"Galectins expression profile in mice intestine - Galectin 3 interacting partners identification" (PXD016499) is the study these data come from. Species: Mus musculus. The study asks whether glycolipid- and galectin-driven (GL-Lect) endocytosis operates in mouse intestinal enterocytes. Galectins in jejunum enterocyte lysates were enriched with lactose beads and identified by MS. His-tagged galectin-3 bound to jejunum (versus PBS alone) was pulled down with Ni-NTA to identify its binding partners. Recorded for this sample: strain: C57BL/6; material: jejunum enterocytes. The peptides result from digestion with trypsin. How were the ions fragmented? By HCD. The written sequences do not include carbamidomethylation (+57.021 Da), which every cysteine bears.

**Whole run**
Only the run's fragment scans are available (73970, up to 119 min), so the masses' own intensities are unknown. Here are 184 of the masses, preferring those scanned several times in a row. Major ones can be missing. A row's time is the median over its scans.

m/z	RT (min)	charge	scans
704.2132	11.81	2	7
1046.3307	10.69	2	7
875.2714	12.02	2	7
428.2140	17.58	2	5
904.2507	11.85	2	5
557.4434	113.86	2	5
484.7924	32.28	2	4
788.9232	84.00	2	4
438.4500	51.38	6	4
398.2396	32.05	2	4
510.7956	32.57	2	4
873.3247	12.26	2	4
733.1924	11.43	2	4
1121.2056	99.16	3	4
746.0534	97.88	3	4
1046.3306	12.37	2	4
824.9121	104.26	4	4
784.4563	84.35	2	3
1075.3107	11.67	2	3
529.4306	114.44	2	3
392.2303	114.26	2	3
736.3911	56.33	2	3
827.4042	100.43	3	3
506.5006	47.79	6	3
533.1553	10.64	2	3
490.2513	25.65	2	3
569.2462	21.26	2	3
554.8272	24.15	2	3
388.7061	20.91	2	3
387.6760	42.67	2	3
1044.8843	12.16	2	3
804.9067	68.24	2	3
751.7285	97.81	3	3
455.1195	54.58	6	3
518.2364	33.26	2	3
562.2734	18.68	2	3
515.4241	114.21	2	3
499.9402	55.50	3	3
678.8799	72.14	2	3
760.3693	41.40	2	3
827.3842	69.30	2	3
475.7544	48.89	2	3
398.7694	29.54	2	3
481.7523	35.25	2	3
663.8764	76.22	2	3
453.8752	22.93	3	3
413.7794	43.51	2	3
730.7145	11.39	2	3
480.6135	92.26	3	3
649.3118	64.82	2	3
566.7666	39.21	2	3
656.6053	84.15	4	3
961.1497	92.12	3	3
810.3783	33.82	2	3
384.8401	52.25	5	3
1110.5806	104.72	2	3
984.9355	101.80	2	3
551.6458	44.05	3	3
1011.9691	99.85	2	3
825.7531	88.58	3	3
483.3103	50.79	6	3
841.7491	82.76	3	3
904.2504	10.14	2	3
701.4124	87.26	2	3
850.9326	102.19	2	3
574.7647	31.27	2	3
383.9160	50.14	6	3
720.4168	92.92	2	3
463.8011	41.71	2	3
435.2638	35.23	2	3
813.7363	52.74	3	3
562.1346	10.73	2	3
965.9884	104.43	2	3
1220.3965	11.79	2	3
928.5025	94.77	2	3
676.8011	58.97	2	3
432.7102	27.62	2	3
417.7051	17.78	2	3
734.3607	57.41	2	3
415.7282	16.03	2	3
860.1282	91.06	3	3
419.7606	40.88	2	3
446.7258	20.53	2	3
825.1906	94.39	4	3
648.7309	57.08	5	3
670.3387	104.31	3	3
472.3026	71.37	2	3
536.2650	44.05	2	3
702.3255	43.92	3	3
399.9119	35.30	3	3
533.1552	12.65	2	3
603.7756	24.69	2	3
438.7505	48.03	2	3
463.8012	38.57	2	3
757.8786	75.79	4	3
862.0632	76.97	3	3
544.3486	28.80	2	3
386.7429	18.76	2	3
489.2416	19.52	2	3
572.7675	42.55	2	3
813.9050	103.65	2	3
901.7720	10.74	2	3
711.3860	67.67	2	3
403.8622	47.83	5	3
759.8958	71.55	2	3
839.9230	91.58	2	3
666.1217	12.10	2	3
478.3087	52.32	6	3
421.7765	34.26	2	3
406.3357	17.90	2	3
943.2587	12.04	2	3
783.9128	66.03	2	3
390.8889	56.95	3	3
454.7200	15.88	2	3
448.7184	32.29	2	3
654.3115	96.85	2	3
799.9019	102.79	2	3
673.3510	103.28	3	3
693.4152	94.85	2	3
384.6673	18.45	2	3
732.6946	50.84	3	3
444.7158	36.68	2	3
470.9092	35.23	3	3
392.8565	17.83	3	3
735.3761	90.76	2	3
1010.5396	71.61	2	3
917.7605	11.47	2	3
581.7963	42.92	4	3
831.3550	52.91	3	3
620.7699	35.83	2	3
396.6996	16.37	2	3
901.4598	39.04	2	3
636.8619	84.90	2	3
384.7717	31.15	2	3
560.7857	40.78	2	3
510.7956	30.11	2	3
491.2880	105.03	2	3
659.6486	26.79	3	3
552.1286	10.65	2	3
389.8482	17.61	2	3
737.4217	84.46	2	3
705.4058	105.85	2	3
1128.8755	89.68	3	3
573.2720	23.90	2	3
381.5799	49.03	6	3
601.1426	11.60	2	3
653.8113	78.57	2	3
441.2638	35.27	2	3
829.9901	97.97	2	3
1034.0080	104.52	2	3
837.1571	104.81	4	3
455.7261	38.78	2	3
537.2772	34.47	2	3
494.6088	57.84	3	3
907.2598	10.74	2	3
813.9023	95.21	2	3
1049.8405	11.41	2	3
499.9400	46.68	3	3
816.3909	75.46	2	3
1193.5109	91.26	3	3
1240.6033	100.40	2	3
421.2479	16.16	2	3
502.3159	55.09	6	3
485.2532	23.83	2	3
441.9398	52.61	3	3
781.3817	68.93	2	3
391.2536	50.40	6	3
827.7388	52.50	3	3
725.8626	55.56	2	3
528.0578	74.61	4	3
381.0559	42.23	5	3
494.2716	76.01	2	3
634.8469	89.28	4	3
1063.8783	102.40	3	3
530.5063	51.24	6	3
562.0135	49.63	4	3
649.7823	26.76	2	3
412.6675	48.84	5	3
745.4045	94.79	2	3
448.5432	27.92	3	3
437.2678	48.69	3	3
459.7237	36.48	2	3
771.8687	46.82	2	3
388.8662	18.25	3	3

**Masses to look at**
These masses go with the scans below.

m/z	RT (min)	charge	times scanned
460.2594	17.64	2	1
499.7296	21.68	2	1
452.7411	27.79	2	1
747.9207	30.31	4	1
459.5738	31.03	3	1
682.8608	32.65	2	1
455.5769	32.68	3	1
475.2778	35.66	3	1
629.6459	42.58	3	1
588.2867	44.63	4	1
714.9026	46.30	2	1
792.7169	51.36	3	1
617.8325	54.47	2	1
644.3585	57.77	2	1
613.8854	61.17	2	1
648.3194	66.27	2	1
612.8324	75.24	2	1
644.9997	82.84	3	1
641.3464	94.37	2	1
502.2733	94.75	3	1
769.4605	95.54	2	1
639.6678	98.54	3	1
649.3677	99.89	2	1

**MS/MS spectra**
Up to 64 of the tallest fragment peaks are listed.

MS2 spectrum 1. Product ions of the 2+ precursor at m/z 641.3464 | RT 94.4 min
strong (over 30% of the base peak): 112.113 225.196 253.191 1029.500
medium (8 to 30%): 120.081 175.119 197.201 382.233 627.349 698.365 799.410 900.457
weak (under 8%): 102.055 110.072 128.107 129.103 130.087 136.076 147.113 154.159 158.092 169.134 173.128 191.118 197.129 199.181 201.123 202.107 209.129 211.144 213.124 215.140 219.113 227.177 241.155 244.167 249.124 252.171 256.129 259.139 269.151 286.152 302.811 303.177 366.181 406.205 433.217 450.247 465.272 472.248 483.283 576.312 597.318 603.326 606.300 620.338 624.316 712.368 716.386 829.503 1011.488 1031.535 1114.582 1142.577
Putative IDs:
- (+26)-ILETTTFFQR (high, 85%)
Labelled peaks: 102.055 is E immonium | 112.113 is a1 | 120.081 is F immonium | 158.092 is y1-NH3 | 175.119 is y1 | 225.196 is a2 | 249.124 is int(TF) | 253.191 is b2 | 286.152 is y2-NH3 | 303.177 is y2 | 382.233 is b3 | 433.217 is y3-NH3 | 450.247 is y3 | 465.272 is b4-H2O | 483.283 is b4 | 597.318 is y4 | 698.365 is y5 | 799.410 is y6 | 900.457 is y7 | 1011.488 is y8-H2O | 1029.500 is y8 | 1142.577 is y9

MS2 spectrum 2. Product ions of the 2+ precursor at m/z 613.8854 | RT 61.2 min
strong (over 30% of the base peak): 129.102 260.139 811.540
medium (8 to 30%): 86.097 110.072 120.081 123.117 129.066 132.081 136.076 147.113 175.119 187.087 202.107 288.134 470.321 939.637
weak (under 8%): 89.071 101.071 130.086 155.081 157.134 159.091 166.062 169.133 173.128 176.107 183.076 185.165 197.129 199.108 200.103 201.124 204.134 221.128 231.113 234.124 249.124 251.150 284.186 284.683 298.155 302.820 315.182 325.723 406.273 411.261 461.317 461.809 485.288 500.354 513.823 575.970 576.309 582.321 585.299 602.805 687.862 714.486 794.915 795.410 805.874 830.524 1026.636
Putative IDs:
- TWKPTLVILR (very high, 99%)
Labelled peaks: 86.097 is L/I immonium | 159.091 is W immonium | 175.119 is y1 | 199.108 is int(PT) | 260.139 is a2 | 288.134 is b2 | 315.182 is int(WK) | 406.273 is y7^2+ | 411.261 is int(PTLV) | 461.317 is y8-H2O^2+ | 461.809 is y8-NH3^2+ | 470.321 is y8^2+ | 500.354 is y4 | 714.486 is y6 | 811.540 is y7 | 939.637 is y8

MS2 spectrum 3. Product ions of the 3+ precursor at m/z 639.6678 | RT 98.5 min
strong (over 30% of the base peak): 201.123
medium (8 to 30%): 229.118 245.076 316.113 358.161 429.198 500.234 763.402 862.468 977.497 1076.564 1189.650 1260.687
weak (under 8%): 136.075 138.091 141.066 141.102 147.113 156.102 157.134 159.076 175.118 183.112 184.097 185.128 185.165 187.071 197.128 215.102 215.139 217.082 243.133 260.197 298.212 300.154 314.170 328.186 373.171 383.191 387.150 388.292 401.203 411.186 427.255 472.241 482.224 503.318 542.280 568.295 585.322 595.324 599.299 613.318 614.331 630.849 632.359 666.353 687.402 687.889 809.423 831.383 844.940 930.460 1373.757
Putative IDs:
- DLADELALVDVMEDKLK (very high, 98%)
Labelled peaks: 147.113 is y1 | 157.134 is int(LA-CO) | 159.076 is int(AD-CO) | 185.128 is int(LA) | 187.071 is int(AD) | 201.123 is a2 | 215.102 is int(VD) | 215.139 is int(EL-CO) | 217.082 is int(DE-CO) | 229.118 is b2 | 243.133 is int(EL) | 245.076 is int(DE) | 260.197 is y2 | 298.212 is int(LAL) | 300.154 is b3 | 314.170 is int(ELA) | 316.113 is int(ADE) | 328.186 is int(LVD) | 358.161 is int(DEL) | 373.171 is int(EDK) | 388.292 is y3 | 427.255 is int(ELAL) | 429.198 is int(LADE) | 503.318 is y4 | 595.324 is y10^2+ | 630.849 is y11^2+ | 632.359 is y5 | 763.402 is y6 | 809.423 is y14^2+ | 844.940 is y15^2+ | 862.468 is y7 | 977.497 is y8 | 1076.564 is y9 | 1189.650 is y10 | 1260.687 is y11 | 1373.757 is y12

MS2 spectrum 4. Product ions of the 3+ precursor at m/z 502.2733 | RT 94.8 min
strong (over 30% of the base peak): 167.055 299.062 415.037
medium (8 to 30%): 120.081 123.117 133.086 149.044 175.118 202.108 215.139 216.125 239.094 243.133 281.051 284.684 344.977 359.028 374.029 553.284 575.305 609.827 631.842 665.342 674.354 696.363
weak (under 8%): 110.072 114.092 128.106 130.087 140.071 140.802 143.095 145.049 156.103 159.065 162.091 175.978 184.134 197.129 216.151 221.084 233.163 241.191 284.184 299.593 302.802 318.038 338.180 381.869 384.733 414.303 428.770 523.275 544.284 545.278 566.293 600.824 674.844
Putative IDs:
- IEIEQNYAKQLR (very low, 35%)
Labelled peaks: 175.118 is y1 | 215.139 is a2 | 243.133 is b2 | 545.278 is b9^2+ | 566.293 is y9-H2O^2+ | 575.305 is y9^2+ | 631.842 is y10^2+ | 696.363 is y11^2+

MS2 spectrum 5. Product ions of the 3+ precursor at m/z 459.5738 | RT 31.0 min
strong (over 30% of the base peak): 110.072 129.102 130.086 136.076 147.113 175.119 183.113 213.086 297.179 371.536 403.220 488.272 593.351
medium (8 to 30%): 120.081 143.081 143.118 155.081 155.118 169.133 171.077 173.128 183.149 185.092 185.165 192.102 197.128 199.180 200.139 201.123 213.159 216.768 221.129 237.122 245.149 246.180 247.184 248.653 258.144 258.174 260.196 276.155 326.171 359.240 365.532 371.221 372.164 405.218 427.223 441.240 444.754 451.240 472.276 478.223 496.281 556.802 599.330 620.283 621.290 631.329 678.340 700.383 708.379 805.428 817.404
Putative IDs:
- YTHSFPEALRR (very high, 99%)
Labelled peaks: 110.072 is H immonium | 120.081 is F immonium | 136.076 is Y immonium | 175.119 is y1 | 237.122 is a2 | 258.174 is y4^2+ | 371.221 is y6^2+ | 371.536 is y9^3+ | 372.164 is int(HSF) | 405.218 is y10^3+ | 444.754 is y7^2+ | 488.272 is y8^2+ | 556.802 is y9^2+
Probable second peptide in the scan: IPDPHALR (2+), giving 326.171 is b3 | 359.240 is y3 | 593.351 is y5 | 708.379 is y6 | 805.428 is y7

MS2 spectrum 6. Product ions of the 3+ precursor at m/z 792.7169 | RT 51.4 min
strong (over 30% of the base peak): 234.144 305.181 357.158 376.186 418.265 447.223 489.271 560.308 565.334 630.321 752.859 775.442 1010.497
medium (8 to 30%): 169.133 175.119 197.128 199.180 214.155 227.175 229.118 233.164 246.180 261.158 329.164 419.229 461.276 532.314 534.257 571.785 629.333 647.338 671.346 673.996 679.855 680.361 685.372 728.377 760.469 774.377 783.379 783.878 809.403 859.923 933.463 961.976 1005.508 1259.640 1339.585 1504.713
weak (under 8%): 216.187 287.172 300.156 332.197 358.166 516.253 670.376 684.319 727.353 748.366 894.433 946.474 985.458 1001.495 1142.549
Putative IDs:
- (+26)-LGCPGFTLPEHRPNPEEGGASK (high, 85%)
Labelled peaks: 169.133 is a2 | 197.128 is b2 | 234.144 is y2 | 287.172 is y3-H2O | 305.181 is y3 | 329.164 is a3 | 357.158 is b3 | 419.229 is y5 | 673.996 is y19^3+ | 752.859 is y14^2+ | 809.403 is y15^2+ | 859.923 is y16^2+ | 933.463 is y17^2+ | 961.976 is y18^2+ | 985.458 is y10 | 1001.495 is y19-H2O^2+ | 1010.497 is y19^2+ | 1504.713 is y14

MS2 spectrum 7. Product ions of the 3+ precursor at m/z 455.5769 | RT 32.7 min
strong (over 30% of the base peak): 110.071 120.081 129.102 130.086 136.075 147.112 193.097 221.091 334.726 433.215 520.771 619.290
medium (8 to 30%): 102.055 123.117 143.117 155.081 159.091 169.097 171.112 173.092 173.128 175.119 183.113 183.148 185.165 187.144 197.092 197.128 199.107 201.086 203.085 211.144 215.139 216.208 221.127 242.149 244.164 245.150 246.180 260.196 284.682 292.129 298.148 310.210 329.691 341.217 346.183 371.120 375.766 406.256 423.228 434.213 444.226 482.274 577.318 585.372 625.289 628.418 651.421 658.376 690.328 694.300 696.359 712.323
Putative IDs:
- NPLGSTHPEATLK (high, 90%)
Labelled peaks: 102.055 is E immonium | 110.071 is H immonium | 129.102 is y1-H2O | 130.086 is y1-NH3 | 147.112 is y1 | 260.196 is y2 | 329.691 is y6^2+ | 520.771 is y10^2+ | 577.318 is y11^2+ | 658.376 is y6

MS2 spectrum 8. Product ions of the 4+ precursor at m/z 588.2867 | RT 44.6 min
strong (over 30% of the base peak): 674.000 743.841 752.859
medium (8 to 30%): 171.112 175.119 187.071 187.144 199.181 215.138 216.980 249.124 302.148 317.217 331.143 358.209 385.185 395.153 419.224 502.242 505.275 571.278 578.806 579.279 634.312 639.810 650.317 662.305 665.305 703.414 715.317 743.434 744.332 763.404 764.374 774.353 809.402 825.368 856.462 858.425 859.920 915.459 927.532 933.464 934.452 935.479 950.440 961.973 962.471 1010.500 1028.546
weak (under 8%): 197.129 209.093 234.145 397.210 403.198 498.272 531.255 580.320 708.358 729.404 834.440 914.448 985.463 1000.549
Relative to scan 6, the neutral mass is about 26.01 Da lighter. The peaks in common include that scan's y10, y14^2+, y15^2+, y16^2+, y17^2+, y18^2+, y19^2+ and y19^3+. Moved by the same mass: scan 6's b2 to 171.112, b3 to 331.143.
Putative IDs:
- LGCPGFTLPEHRPNPEEGGASK (very high, 99%)
Labelled peaks: 171.112 is b2 | 187.071 is int(EG) | 187.144 is int(TL-CO) | 197.129 is int(TL-H2O) | 215.138 is int(TL) | 234.145 is y2 | 249.124 is int(FT) | 302.148 is int(PGF) | 331.143 is b3 | 403.198 is int(PGFT) | 419.224 is y5 | 502.242 is y14^3+ | 571.278 is y11^2+ | 639.810 is y12^2+ | 674.000 is y19^3+ | 715.317 is b7-H2O | 743.841 is y14-H2O^2+ | 744.332 is y14-NH3^2+ | 752.859 is y14^2+ | 774.353 is y8 | 809.402 is y15^2+ | 859.920 is y16^2+ | 933.464 is y17^2+ | 961.973 is y18^2+ | 962.471 is y18^2+ iso1 | 985.463 is y10 | 1010.500 is y19^2+

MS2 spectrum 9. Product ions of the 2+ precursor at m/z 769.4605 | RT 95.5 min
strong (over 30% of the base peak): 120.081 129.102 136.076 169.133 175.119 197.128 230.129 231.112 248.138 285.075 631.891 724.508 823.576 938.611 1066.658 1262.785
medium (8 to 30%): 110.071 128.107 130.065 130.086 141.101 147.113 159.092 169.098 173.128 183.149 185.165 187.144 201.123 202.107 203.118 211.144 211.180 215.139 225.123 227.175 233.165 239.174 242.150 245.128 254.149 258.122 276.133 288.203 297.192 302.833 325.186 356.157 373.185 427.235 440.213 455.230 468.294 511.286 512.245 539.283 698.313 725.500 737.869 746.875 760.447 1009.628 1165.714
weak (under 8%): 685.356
Putative IDs:
- QFPVGADVPLLILR (very high, 99%)
Labelled peaks: 120.081 is F immonium | 169.133 is int(PV-CO) | 175.119 is y1 | 183.149 is int(PL-CO) | 197.128 is int(PV) | 211.144 is int(PL) | 227.175 is int(LL) | 245.128 is int(FP) | 248.138 is a2 | 254.149 is int(PVG) | 258.122 is b2-H2O | 276.133 is b2 | 288.203 is y2 | 325.186 is int(PVGA) | 356.157 is b3-NH3 | 373.185 is b3 | 440.213 is int(PVGAD) | 455.230 is b4-NH3 | 512.245 is b5-NH3 | 539.283 is int(PVGADV) | 631.891 is y12^2+ | 698.313 is b7-NH3 | 724.508 is y6 | 760.447 is p-H2O^2+ | 823.576 is y7 | 938.611 is y8 | 1009.628 is y9 | 1066.658 is y10 | 1165.714 is y11 | 1262.785 is y12

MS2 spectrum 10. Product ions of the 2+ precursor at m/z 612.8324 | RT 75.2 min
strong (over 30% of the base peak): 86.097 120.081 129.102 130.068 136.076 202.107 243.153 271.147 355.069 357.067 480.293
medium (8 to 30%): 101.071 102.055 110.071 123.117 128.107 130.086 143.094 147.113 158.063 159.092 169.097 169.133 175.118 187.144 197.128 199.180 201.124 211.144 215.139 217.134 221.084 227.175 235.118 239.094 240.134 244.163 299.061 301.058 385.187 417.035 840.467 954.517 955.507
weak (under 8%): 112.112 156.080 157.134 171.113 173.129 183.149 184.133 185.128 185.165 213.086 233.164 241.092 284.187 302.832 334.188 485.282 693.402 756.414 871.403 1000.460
Putative IDs:
- (+26)-MLNFNVPHVK (high, 85%)
Labelled peaks: 86.097 is L/I immonium | 110.071 is H immonium | 120.081 is F immonium | 129.102 is y1-H2O | 130.068 is a1 | 130.086 is y1-NH3 | 147.113 is y1 | 158.063 is b1 | 169.133 is int(VP-CO) | 197.128 is int(VP) | 235.118 is int(PH) | 243.153 is a2 | 271.147 is b2 | 334.188 is int(VPH) | 385.187 is b3 | 480.293 is y4 | 693.402 is y6 | 840.467 is y7 | 954.517 is y8

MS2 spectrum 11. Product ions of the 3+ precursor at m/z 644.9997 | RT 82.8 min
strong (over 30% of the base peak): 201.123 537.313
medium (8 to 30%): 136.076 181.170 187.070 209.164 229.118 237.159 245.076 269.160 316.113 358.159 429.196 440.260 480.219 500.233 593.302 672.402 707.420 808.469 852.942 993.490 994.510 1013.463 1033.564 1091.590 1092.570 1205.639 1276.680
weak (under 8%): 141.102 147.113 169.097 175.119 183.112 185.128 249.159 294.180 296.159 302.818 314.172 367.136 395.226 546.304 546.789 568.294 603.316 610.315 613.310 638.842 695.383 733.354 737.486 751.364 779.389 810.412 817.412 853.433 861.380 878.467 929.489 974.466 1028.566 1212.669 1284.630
Compared with scan 3, the neutral mass is about 16.00 Da heavier. Recurring here: scan 3's b2 and y1. Moved by the same mass: that scan's y6 to 779.389, y7 to 878.467, y8 to 993.490, y9 to 1092.570, y10 to 1205.639.
Putative IDs:
- DLADELALVDVM(ox)EDKLK (very high, 99%)
Labelled peaks: 147.113 is y1 | 201.123 is a2 | 229.118 is b2 | 296.159 is int(ELA-H2O) | 314.172 is int(ELA) | 316.113 is int(ADE) | 358.159 is int(DEL) | 429.196 is int(LADE) | 546.789 is y9^2+ | 603.316 is y10^2+ | 638.842 is y11^2+ | 695.383 is y12^2+ | 779.389 is y6 | 817.412 is y14^2+ | 852.942 is y15^2+ | 878.467 is y7 | 929.489 is y8-CH4SO | 993.490 is y8 | 1028.566 is y9-CH4SO | 1092.570 is y9 | 1205.639 is y10 | 1276.680 is y11
Probable second peptide in the scan: DNHLLGTFDLTGIPPAPR (3+), giving 175.119 is y1 | 367.136 is b3 | 440.260 is y4 | 480.219 is b4 | 537.313 is y5 | 593.302 is b5 | 707.420 is y7 | 808.469 is y8 | 1013.463 is b9

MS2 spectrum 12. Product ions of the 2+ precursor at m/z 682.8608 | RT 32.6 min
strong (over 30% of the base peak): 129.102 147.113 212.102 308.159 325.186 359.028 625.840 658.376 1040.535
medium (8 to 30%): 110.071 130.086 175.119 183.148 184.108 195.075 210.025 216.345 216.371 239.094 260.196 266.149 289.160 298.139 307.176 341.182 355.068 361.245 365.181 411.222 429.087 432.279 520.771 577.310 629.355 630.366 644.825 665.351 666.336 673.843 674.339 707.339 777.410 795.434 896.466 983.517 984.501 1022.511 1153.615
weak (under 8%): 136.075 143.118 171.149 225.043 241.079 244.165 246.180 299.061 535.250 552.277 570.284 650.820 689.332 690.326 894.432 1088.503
Same neutral mass as scan 7, in a different charge state and at about the same time. Shared peaks include scan 7's y1, y2, y6, y10^2+ and y11^2+.
Putative IDs:
- NPLGSTHPEATLK (very high, 99%)
Labelled peaks: 110.071 is H immonium | 129.102 is y1-H2O | 130.086 is y1-NH3 | 147.113 is y1 | 184.108 is a2 | 195.075 is b2-NH3 | 212.102 is b2 | 260.196 is y2 | 298.139 is int(PEA) | 307.176 is b3-H2O | 308.159 is b3-NH3 | 325.186 is b3 | 361.245 is y3 | 365.181 is b4-NH3 | 432.279 is y4 | 520.771 is y10^2+ | 552.277 is b6-H2O | 570.284 is b6 | 577.310 is y11^2+ | 625.840 is y12^2+ | 658.376 is y6 | 674.339 is p-NH3^2+ | 689.332 is b7-H2O | 690.326 is b7-NH3 | 707.339 is b7 | 795.434 is y7 | 983.517 is y9 | 1022.511 is y10-H2O | 1040.535 is y10 | 1088.503 is b11-NH3 | 1153.615 is y11

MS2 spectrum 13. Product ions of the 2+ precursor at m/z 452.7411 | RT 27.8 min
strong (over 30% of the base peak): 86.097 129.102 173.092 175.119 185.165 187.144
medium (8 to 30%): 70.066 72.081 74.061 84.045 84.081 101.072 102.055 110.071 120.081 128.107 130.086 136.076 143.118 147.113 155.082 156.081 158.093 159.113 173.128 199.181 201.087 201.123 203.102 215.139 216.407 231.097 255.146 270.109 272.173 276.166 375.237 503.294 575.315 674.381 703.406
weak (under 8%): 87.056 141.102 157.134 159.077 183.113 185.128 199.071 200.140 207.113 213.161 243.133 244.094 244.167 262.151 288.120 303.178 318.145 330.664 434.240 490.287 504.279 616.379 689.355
Putative IDs:
- TEVAIESR (moderate, 75%)
Labelled peaks: 72.081 is V immonium | 74.061 is a1 | 84.045 is E-H2O immonium | 86.097 is L/I immonium | 102.055 is E immonium | 158.093 is y1-NH3 | 175.119 is y1 | 203.102 is a2 | 231.097 is b2 | 262.151 is y2 | 504.279 is y4 | 575.315 is y5 | 674.381 is y6

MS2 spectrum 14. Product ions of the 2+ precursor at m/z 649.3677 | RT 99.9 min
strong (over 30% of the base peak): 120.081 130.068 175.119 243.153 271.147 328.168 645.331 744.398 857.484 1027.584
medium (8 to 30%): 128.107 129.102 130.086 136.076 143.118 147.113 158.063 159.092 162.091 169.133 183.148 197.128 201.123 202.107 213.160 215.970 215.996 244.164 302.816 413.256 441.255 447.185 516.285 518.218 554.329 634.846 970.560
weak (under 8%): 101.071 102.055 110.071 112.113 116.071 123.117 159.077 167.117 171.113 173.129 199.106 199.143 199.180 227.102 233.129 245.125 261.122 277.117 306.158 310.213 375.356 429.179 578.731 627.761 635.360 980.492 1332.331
Putative IDs:
- (+26)-MLGILVENQVR (high, 85%)
Labelled peaks: 101.071 is Q immonium | 102.055 is E immonium | 130.068 is a1 | 143.118 is int(LG-CO) | 158.063 is b1 | 171.113 is int(LG) | 175.119 is y1 | 213.160 is int(LV) | 243.153 is a2 | 271.147 is b2 | 328.168 is b3 | 413.256 is a4 | 441.255 is b4 | 516.285 is y4 | 554.329 is b5 | 645.331 is y5 | 744.398 is y6 | 857.484 is y7 | 970.560 is y8 | 1027.584 is y9

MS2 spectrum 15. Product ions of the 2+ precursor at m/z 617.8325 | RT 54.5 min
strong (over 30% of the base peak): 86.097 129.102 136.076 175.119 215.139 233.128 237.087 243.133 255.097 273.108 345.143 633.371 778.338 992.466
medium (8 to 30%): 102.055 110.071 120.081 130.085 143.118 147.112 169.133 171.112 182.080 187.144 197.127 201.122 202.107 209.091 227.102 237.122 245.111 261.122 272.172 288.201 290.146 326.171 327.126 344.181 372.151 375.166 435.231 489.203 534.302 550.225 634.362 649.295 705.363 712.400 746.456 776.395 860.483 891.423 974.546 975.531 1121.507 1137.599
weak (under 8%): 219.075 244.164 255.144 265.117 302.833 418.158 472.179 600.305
Putative IDs:
- PYNNLVVYPR (very high, 99%)
Labelled peaks: 86.097 is L/I immonium | 136.076 is Y immonium | 175.119 is y1 | 233.128 is a2 | 255.144 is y2-NH3 | 261.122 is b2 | 272.172 is y2 | 375.166 is b3 | 435.231 is y3 | 472.179 is b4-NH3 | 489.203 is b4 | 534.302 is y4 | 633.371 is y5 | 746.456 is y6 | 860.483 is y7 | 974.546 is y8 | 1137.599 is y9

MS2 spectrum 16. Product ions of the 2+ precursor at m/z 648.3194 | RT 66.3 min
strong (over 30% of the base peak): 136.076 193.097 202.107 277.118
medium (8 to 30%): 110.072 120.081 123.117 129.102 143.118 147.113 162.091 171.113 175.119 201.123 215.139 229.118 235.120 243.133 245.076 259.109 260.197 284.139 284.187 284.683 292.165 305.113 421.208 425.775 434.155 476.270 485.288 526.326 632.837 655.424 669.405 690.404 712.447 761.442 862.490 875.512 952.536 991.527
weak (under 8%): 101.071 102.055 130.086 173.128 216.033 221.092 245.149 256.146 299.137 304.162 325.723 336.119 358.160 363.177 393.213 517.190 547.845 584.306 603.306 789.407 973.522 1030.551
Putative IDs:
- (+26)-DYETATLSEIK (moderate, 80%)
Labelled peaks: 102.055 is E immonium | 129.102 is y1-H2O | 130.086 is y1-NH3 | 136.076 is Y immonium | 147.113 is y1 | 260.197 is y2 | 277.118 is a2 | 305.113 is b2 | 434.155 is b3 | 476.270 is y4 | 517.190 is b4-H2O | 690.404 is y6 | 761.442 is y7 | 862.490 is y8 | 973.522 is y9-H2O | 991.527 is y9

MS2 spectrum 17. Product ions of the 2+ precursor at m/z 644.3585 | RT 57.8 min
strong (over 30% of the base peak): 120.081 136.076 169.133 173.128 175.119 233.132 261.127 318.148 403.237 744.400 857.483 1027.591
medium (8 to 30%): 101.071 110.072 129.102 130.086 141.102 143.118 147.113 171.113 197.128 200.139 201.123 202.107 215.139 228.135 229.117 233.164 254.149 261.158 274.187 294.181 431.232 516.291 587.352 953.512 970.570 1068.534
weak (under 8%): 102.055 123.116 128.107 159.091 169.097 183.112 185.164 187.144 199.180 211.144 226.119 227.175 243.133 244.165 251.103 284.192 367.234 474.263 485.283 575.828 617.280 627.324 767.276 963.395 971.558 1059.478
Against scan 14, the neutral mass is about 10.02 Da lighter. Shared peaks include scan 14's y1, y4, y6, y7, y8 and y9. Moved by the same mass: scan 14's b2 to 261.127, b3 to 318.148, b4 to 431.232.
Putative IDs:
- M(ox)LGILVENQVR (very high, 99%)
Labelled peaks: 101.071 is Q immonium | 102.055 is E immonium | 143.118 is int(LG-CO) | 171.113 is int(LG) | 175.119 is y1 | 197.128 is b2-CH4SO | 199.180 is int(IL-CO) | 200.139 is int(QV-CO) | 201.123 is int(VE-CO) | 227.175 is int(IL) | 228.135 is int(QV) | 229.117 is int(VE) | 233.132 is a2 | 254.149 is b3-CH4SO | 261.127 is b2 | 274.187 is y2 | 318.148 is b3 | 367.234 is b4-CH4SO | 403.237 is a4 | 431.232 is b4 | 516.291 is y4 | 627.324 is y5-H2O | 744.400 is y6 | 857.483 is y7 | 970.570 is y8 | 1027.591 is y9

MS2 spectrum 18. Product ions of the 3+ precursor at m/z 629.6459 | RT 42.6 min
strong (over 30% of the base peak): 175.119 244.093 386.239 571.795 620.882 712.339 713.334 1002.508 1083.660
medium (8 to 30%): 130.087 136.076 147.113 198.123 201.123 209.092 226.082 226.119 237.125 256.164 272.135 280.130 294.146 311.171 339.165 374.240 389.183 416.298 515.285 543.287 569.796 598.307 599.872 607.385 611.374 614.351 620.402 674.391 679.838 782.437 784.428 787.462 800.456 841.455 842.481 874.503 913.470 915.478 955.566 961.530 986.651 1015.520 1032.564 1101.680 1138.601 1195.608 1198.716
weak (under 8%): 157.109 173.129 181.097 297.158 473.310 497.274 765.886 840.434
Putative IDs:
- ENIATYGPQESSHVNLK (very high, 99%)
Labelled peaks: 130.087 is y1-NH3 | 136.076 is Y immonium | 147.113 is y1 | 226.082 is b2-H2O | 244.093 is b2 | 339.165 is b3-H2O | 374.240 is y3 | 473.310 is y4 | 569.796 is y10^2+ | 598.307 is y11^2+ | 679.838 is y12^2+ | 765.886 is y14^2+ | 784.428 is y7 | 913.470 is y8 | 1195.608 is y11
Probable second peptide in the scan: AAISDSVVEPAAK (2+), giving 256.164 is b3 | 386.239 is y4 | 515.285 is y5 | 614.351 is y6 | 800.456 is y8 | 915.478 is y9 | 1002.508 is y10

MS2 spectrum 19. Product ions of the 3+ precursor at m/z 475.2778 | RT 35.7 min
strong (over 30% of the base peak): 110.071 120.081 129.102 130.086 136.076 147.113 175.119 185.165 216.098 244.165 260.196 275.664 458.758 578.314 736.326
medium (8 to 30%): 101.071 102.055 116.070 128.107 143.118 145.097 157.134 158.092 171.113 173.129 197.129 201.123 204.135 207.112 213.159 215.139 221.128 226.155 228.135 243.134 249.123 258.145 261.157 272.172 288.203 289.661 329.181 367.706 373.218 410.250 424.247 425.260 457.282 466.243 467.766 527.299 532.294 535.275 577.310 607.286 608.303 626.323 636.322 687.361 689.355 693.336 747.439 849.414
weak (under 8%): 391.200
Putative IDs:
- LRNGHVGISFVPK (very high, 99%)
Labelled peaks: 110.071 is H immonium | 120.081 is F immonium | 129.102 is y1-H2O | 130.086 is y1-NH3 | 147.113 is y1 | 226.155 is y2-H2O | 244.165 is y2 | 258.145 is int(GIS) | 289.661 is b5^2+ | 367.706 is b7^2+ | 424.247 is b8^2+ | 458.758 is b9-H2O^2+ | 467.766 is b9^2+ | 532.294 is b10-H2O^2+ | 578.314 is b5 | 747.439 is y7

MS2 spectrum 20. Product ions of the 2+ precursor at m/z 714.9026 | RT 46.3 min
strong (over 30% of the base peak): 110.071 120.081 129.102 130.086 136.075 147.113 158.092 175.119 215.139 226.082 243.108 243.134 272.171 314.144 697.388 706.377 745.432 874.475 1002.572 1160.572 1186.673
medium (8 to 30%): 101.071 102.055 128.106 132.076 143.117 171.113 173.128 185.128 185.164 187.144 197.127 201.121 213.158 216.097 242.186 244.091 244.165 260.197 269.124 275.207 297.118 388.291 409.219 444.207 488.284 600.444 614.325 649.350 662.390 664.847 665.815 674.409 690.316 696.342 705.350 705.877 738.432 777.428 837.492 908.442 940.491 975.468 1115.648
Putative IDs:
- NQALKEAGVFVPR (very high, 99%)
Labelled peaks: 101.071 is Q immonium | 102.055 is E immonium | 120.081 is F immonium | 158.092 is y1-NH3 | 175.119 is y1 | 226.082 is b2-NH3 | 243.108 is b2 | 272.171 is y2 | 297.118 is b3-NH3 | 314.144 is b3 | 409.219 is b4-H2O | 706.377 is p-NH3^2+ | 745.432 is y7 | 874.475 is y8 | 1002.572 is y9 | 1115.648 is y10 | 1186.673 is y11
Probable second peptide in the scan: VTNEFVHINNLK (2+), giving 147.113 is y1 | 201.121 is b2 | 260.197 is y2 | 444.207 is b4 | 488.284 is y4 | 837.492 is y7 | 940.491 is b8

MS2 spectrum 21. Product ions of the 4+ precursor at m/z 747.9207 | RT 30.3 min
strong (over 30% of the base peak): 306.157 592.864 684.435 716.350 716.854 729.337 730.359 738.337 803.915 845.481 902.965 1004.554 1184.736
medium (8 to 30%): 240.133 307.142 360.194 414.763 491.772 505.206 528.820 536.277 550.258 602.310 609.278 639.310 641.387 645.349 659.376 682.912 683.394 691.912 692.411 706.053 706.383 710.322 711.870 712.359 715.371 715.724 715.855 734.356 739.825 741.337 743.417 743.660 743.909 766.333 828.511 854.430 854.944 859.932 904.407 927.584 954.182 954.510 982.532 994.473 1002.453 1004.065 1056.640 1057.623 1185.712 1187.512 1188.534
Putative IDs:
- KPVRPHIVEKPTPSGPSGAAHVSGSQIVR (high, 90%)
Labelled peaks: 414.763 is b7^2+ | 491.772 is y9^2+ | 528.820 is b9^2+ | 536.277 is y17^3+ | 592.864 is b10^2+ | 602.310 is y19^3+ | 641.387 is b11^2+ | 659.376 is y6 | 682.912 is b12-H2O^2+ | 683.394 is b12-NH3^2+ | 691.912 is b12^2+ | 692.411 is b12^2+ iso1 | 711.870 is y15^2+ | 743.417 is p-H2O^4+ | 743.660 is p-NH3^4+ | 743.909 is p-NH3^4+ iso1 | 803.915 is y17^2+ | 828.511 is b7 | 845.481 is y8 | 854.430 is y18^2+ | 902.965 is y19^2+ | 927.584 is b8 | 954.182 is y28^3+ | 954.510 is y28^3+ iso1 | 982.532 is y9 | 1004.065 is b20^2+ | 1056.640 is b9 | 1184.736 is b10

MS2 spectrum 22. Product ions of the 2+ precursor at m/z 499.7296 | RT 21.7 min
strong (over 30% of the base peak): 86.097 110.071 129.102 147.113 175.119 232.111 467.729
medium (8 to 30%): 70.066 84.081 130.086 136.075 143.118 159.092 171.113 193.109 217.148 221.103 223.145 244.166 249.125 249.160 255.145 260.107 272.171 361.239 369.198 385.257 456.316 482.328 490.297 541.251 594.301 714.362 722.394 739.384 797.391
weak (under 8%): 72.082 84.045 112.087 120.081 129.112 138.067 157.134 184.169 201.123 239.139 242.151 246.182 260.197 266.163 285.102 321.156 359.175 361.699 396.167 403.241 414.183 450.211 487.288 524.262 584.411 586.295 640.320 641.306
Putative IDs:
- HM(ox)QTFYR (high, 95%)
Labelled peaks: 84.045 is Q-NH3 immonium | 110.071 is H immonium | 112.087 is R-NH3 immonium | 120.081 is F immonium | 129.112 is R immonium | 136.075 is Y immonium | 175.119 is y1 | 221.103 is b2-CH4SO | 285.102 is b2 | 321.156 is y2-NH3 | 450.211 is b4-CH4SO | 467.729 is p-CH4SO^2+ | 586.295 is y4 | 714.362 is y5 | 797.391 is y6-CH4SO

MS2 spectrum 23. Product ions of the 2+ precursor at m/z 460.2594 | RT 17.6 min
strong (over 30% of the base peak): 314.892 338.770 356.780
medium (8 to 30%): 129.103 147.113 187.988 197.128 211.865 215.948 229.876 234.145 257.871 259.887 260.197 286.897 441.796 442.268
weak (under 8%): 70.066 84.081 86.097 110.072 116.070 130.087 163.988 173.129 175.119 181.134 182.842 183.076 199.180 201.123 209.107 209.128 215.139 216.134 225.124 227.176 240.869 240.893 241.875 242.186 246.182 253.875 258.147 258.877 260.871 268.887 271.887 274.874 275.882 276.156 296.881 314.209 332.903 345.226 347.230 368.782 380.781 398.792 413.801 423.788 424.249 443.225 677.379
Putative IDs: unknown

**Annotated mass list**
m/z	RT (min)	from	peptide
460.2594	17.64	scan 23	unknown
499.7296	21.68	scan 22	HM(ox)QTFYR
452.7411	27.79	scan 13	TEVAIESR (uncertain)
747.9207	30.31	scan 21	KPVRPHIVEKPTPSGPSGAAHVSGSQIVR
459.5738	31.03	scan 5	YTHSFPEALRR
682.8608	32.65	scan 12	NPLGSTHPEATLK
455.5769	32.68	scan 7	NPLGSTHPEATLK
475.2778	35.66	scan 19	LRNGHVGISFVPK
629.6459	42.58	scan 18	ENIATYGPQESSHVNLK
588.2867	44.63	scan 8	LGCPGFTLPEHRPNPEEGGASK
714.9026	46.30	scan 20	NQALKEAGVFVPR
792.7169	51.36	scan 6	(+26)-LGCPGFTLPEHRPNPEEGGASK
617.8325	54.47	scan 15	PYNNLVVYPR
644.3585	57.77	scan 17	M(ox)LGILVENQVR
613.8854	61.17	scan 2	TWKPTLVILR
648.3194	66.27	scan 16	(+26)-DYETATLSEIK (uncertain)
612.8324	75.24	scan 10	(+26)-MLNFNVPHVK
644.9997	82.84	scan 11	DLADELALVDVM(ox)EDKLK
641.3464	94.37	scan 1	(+26)-ILETTTFFQR
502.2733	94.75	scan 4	IEIEQNYAKQLR (only a guess)
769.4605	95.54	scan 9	QFPVGADVPLLILR
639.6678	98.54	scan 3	DLADELALVDVMEDKLK
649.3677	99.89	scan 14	(+26)-MLGILVENQVR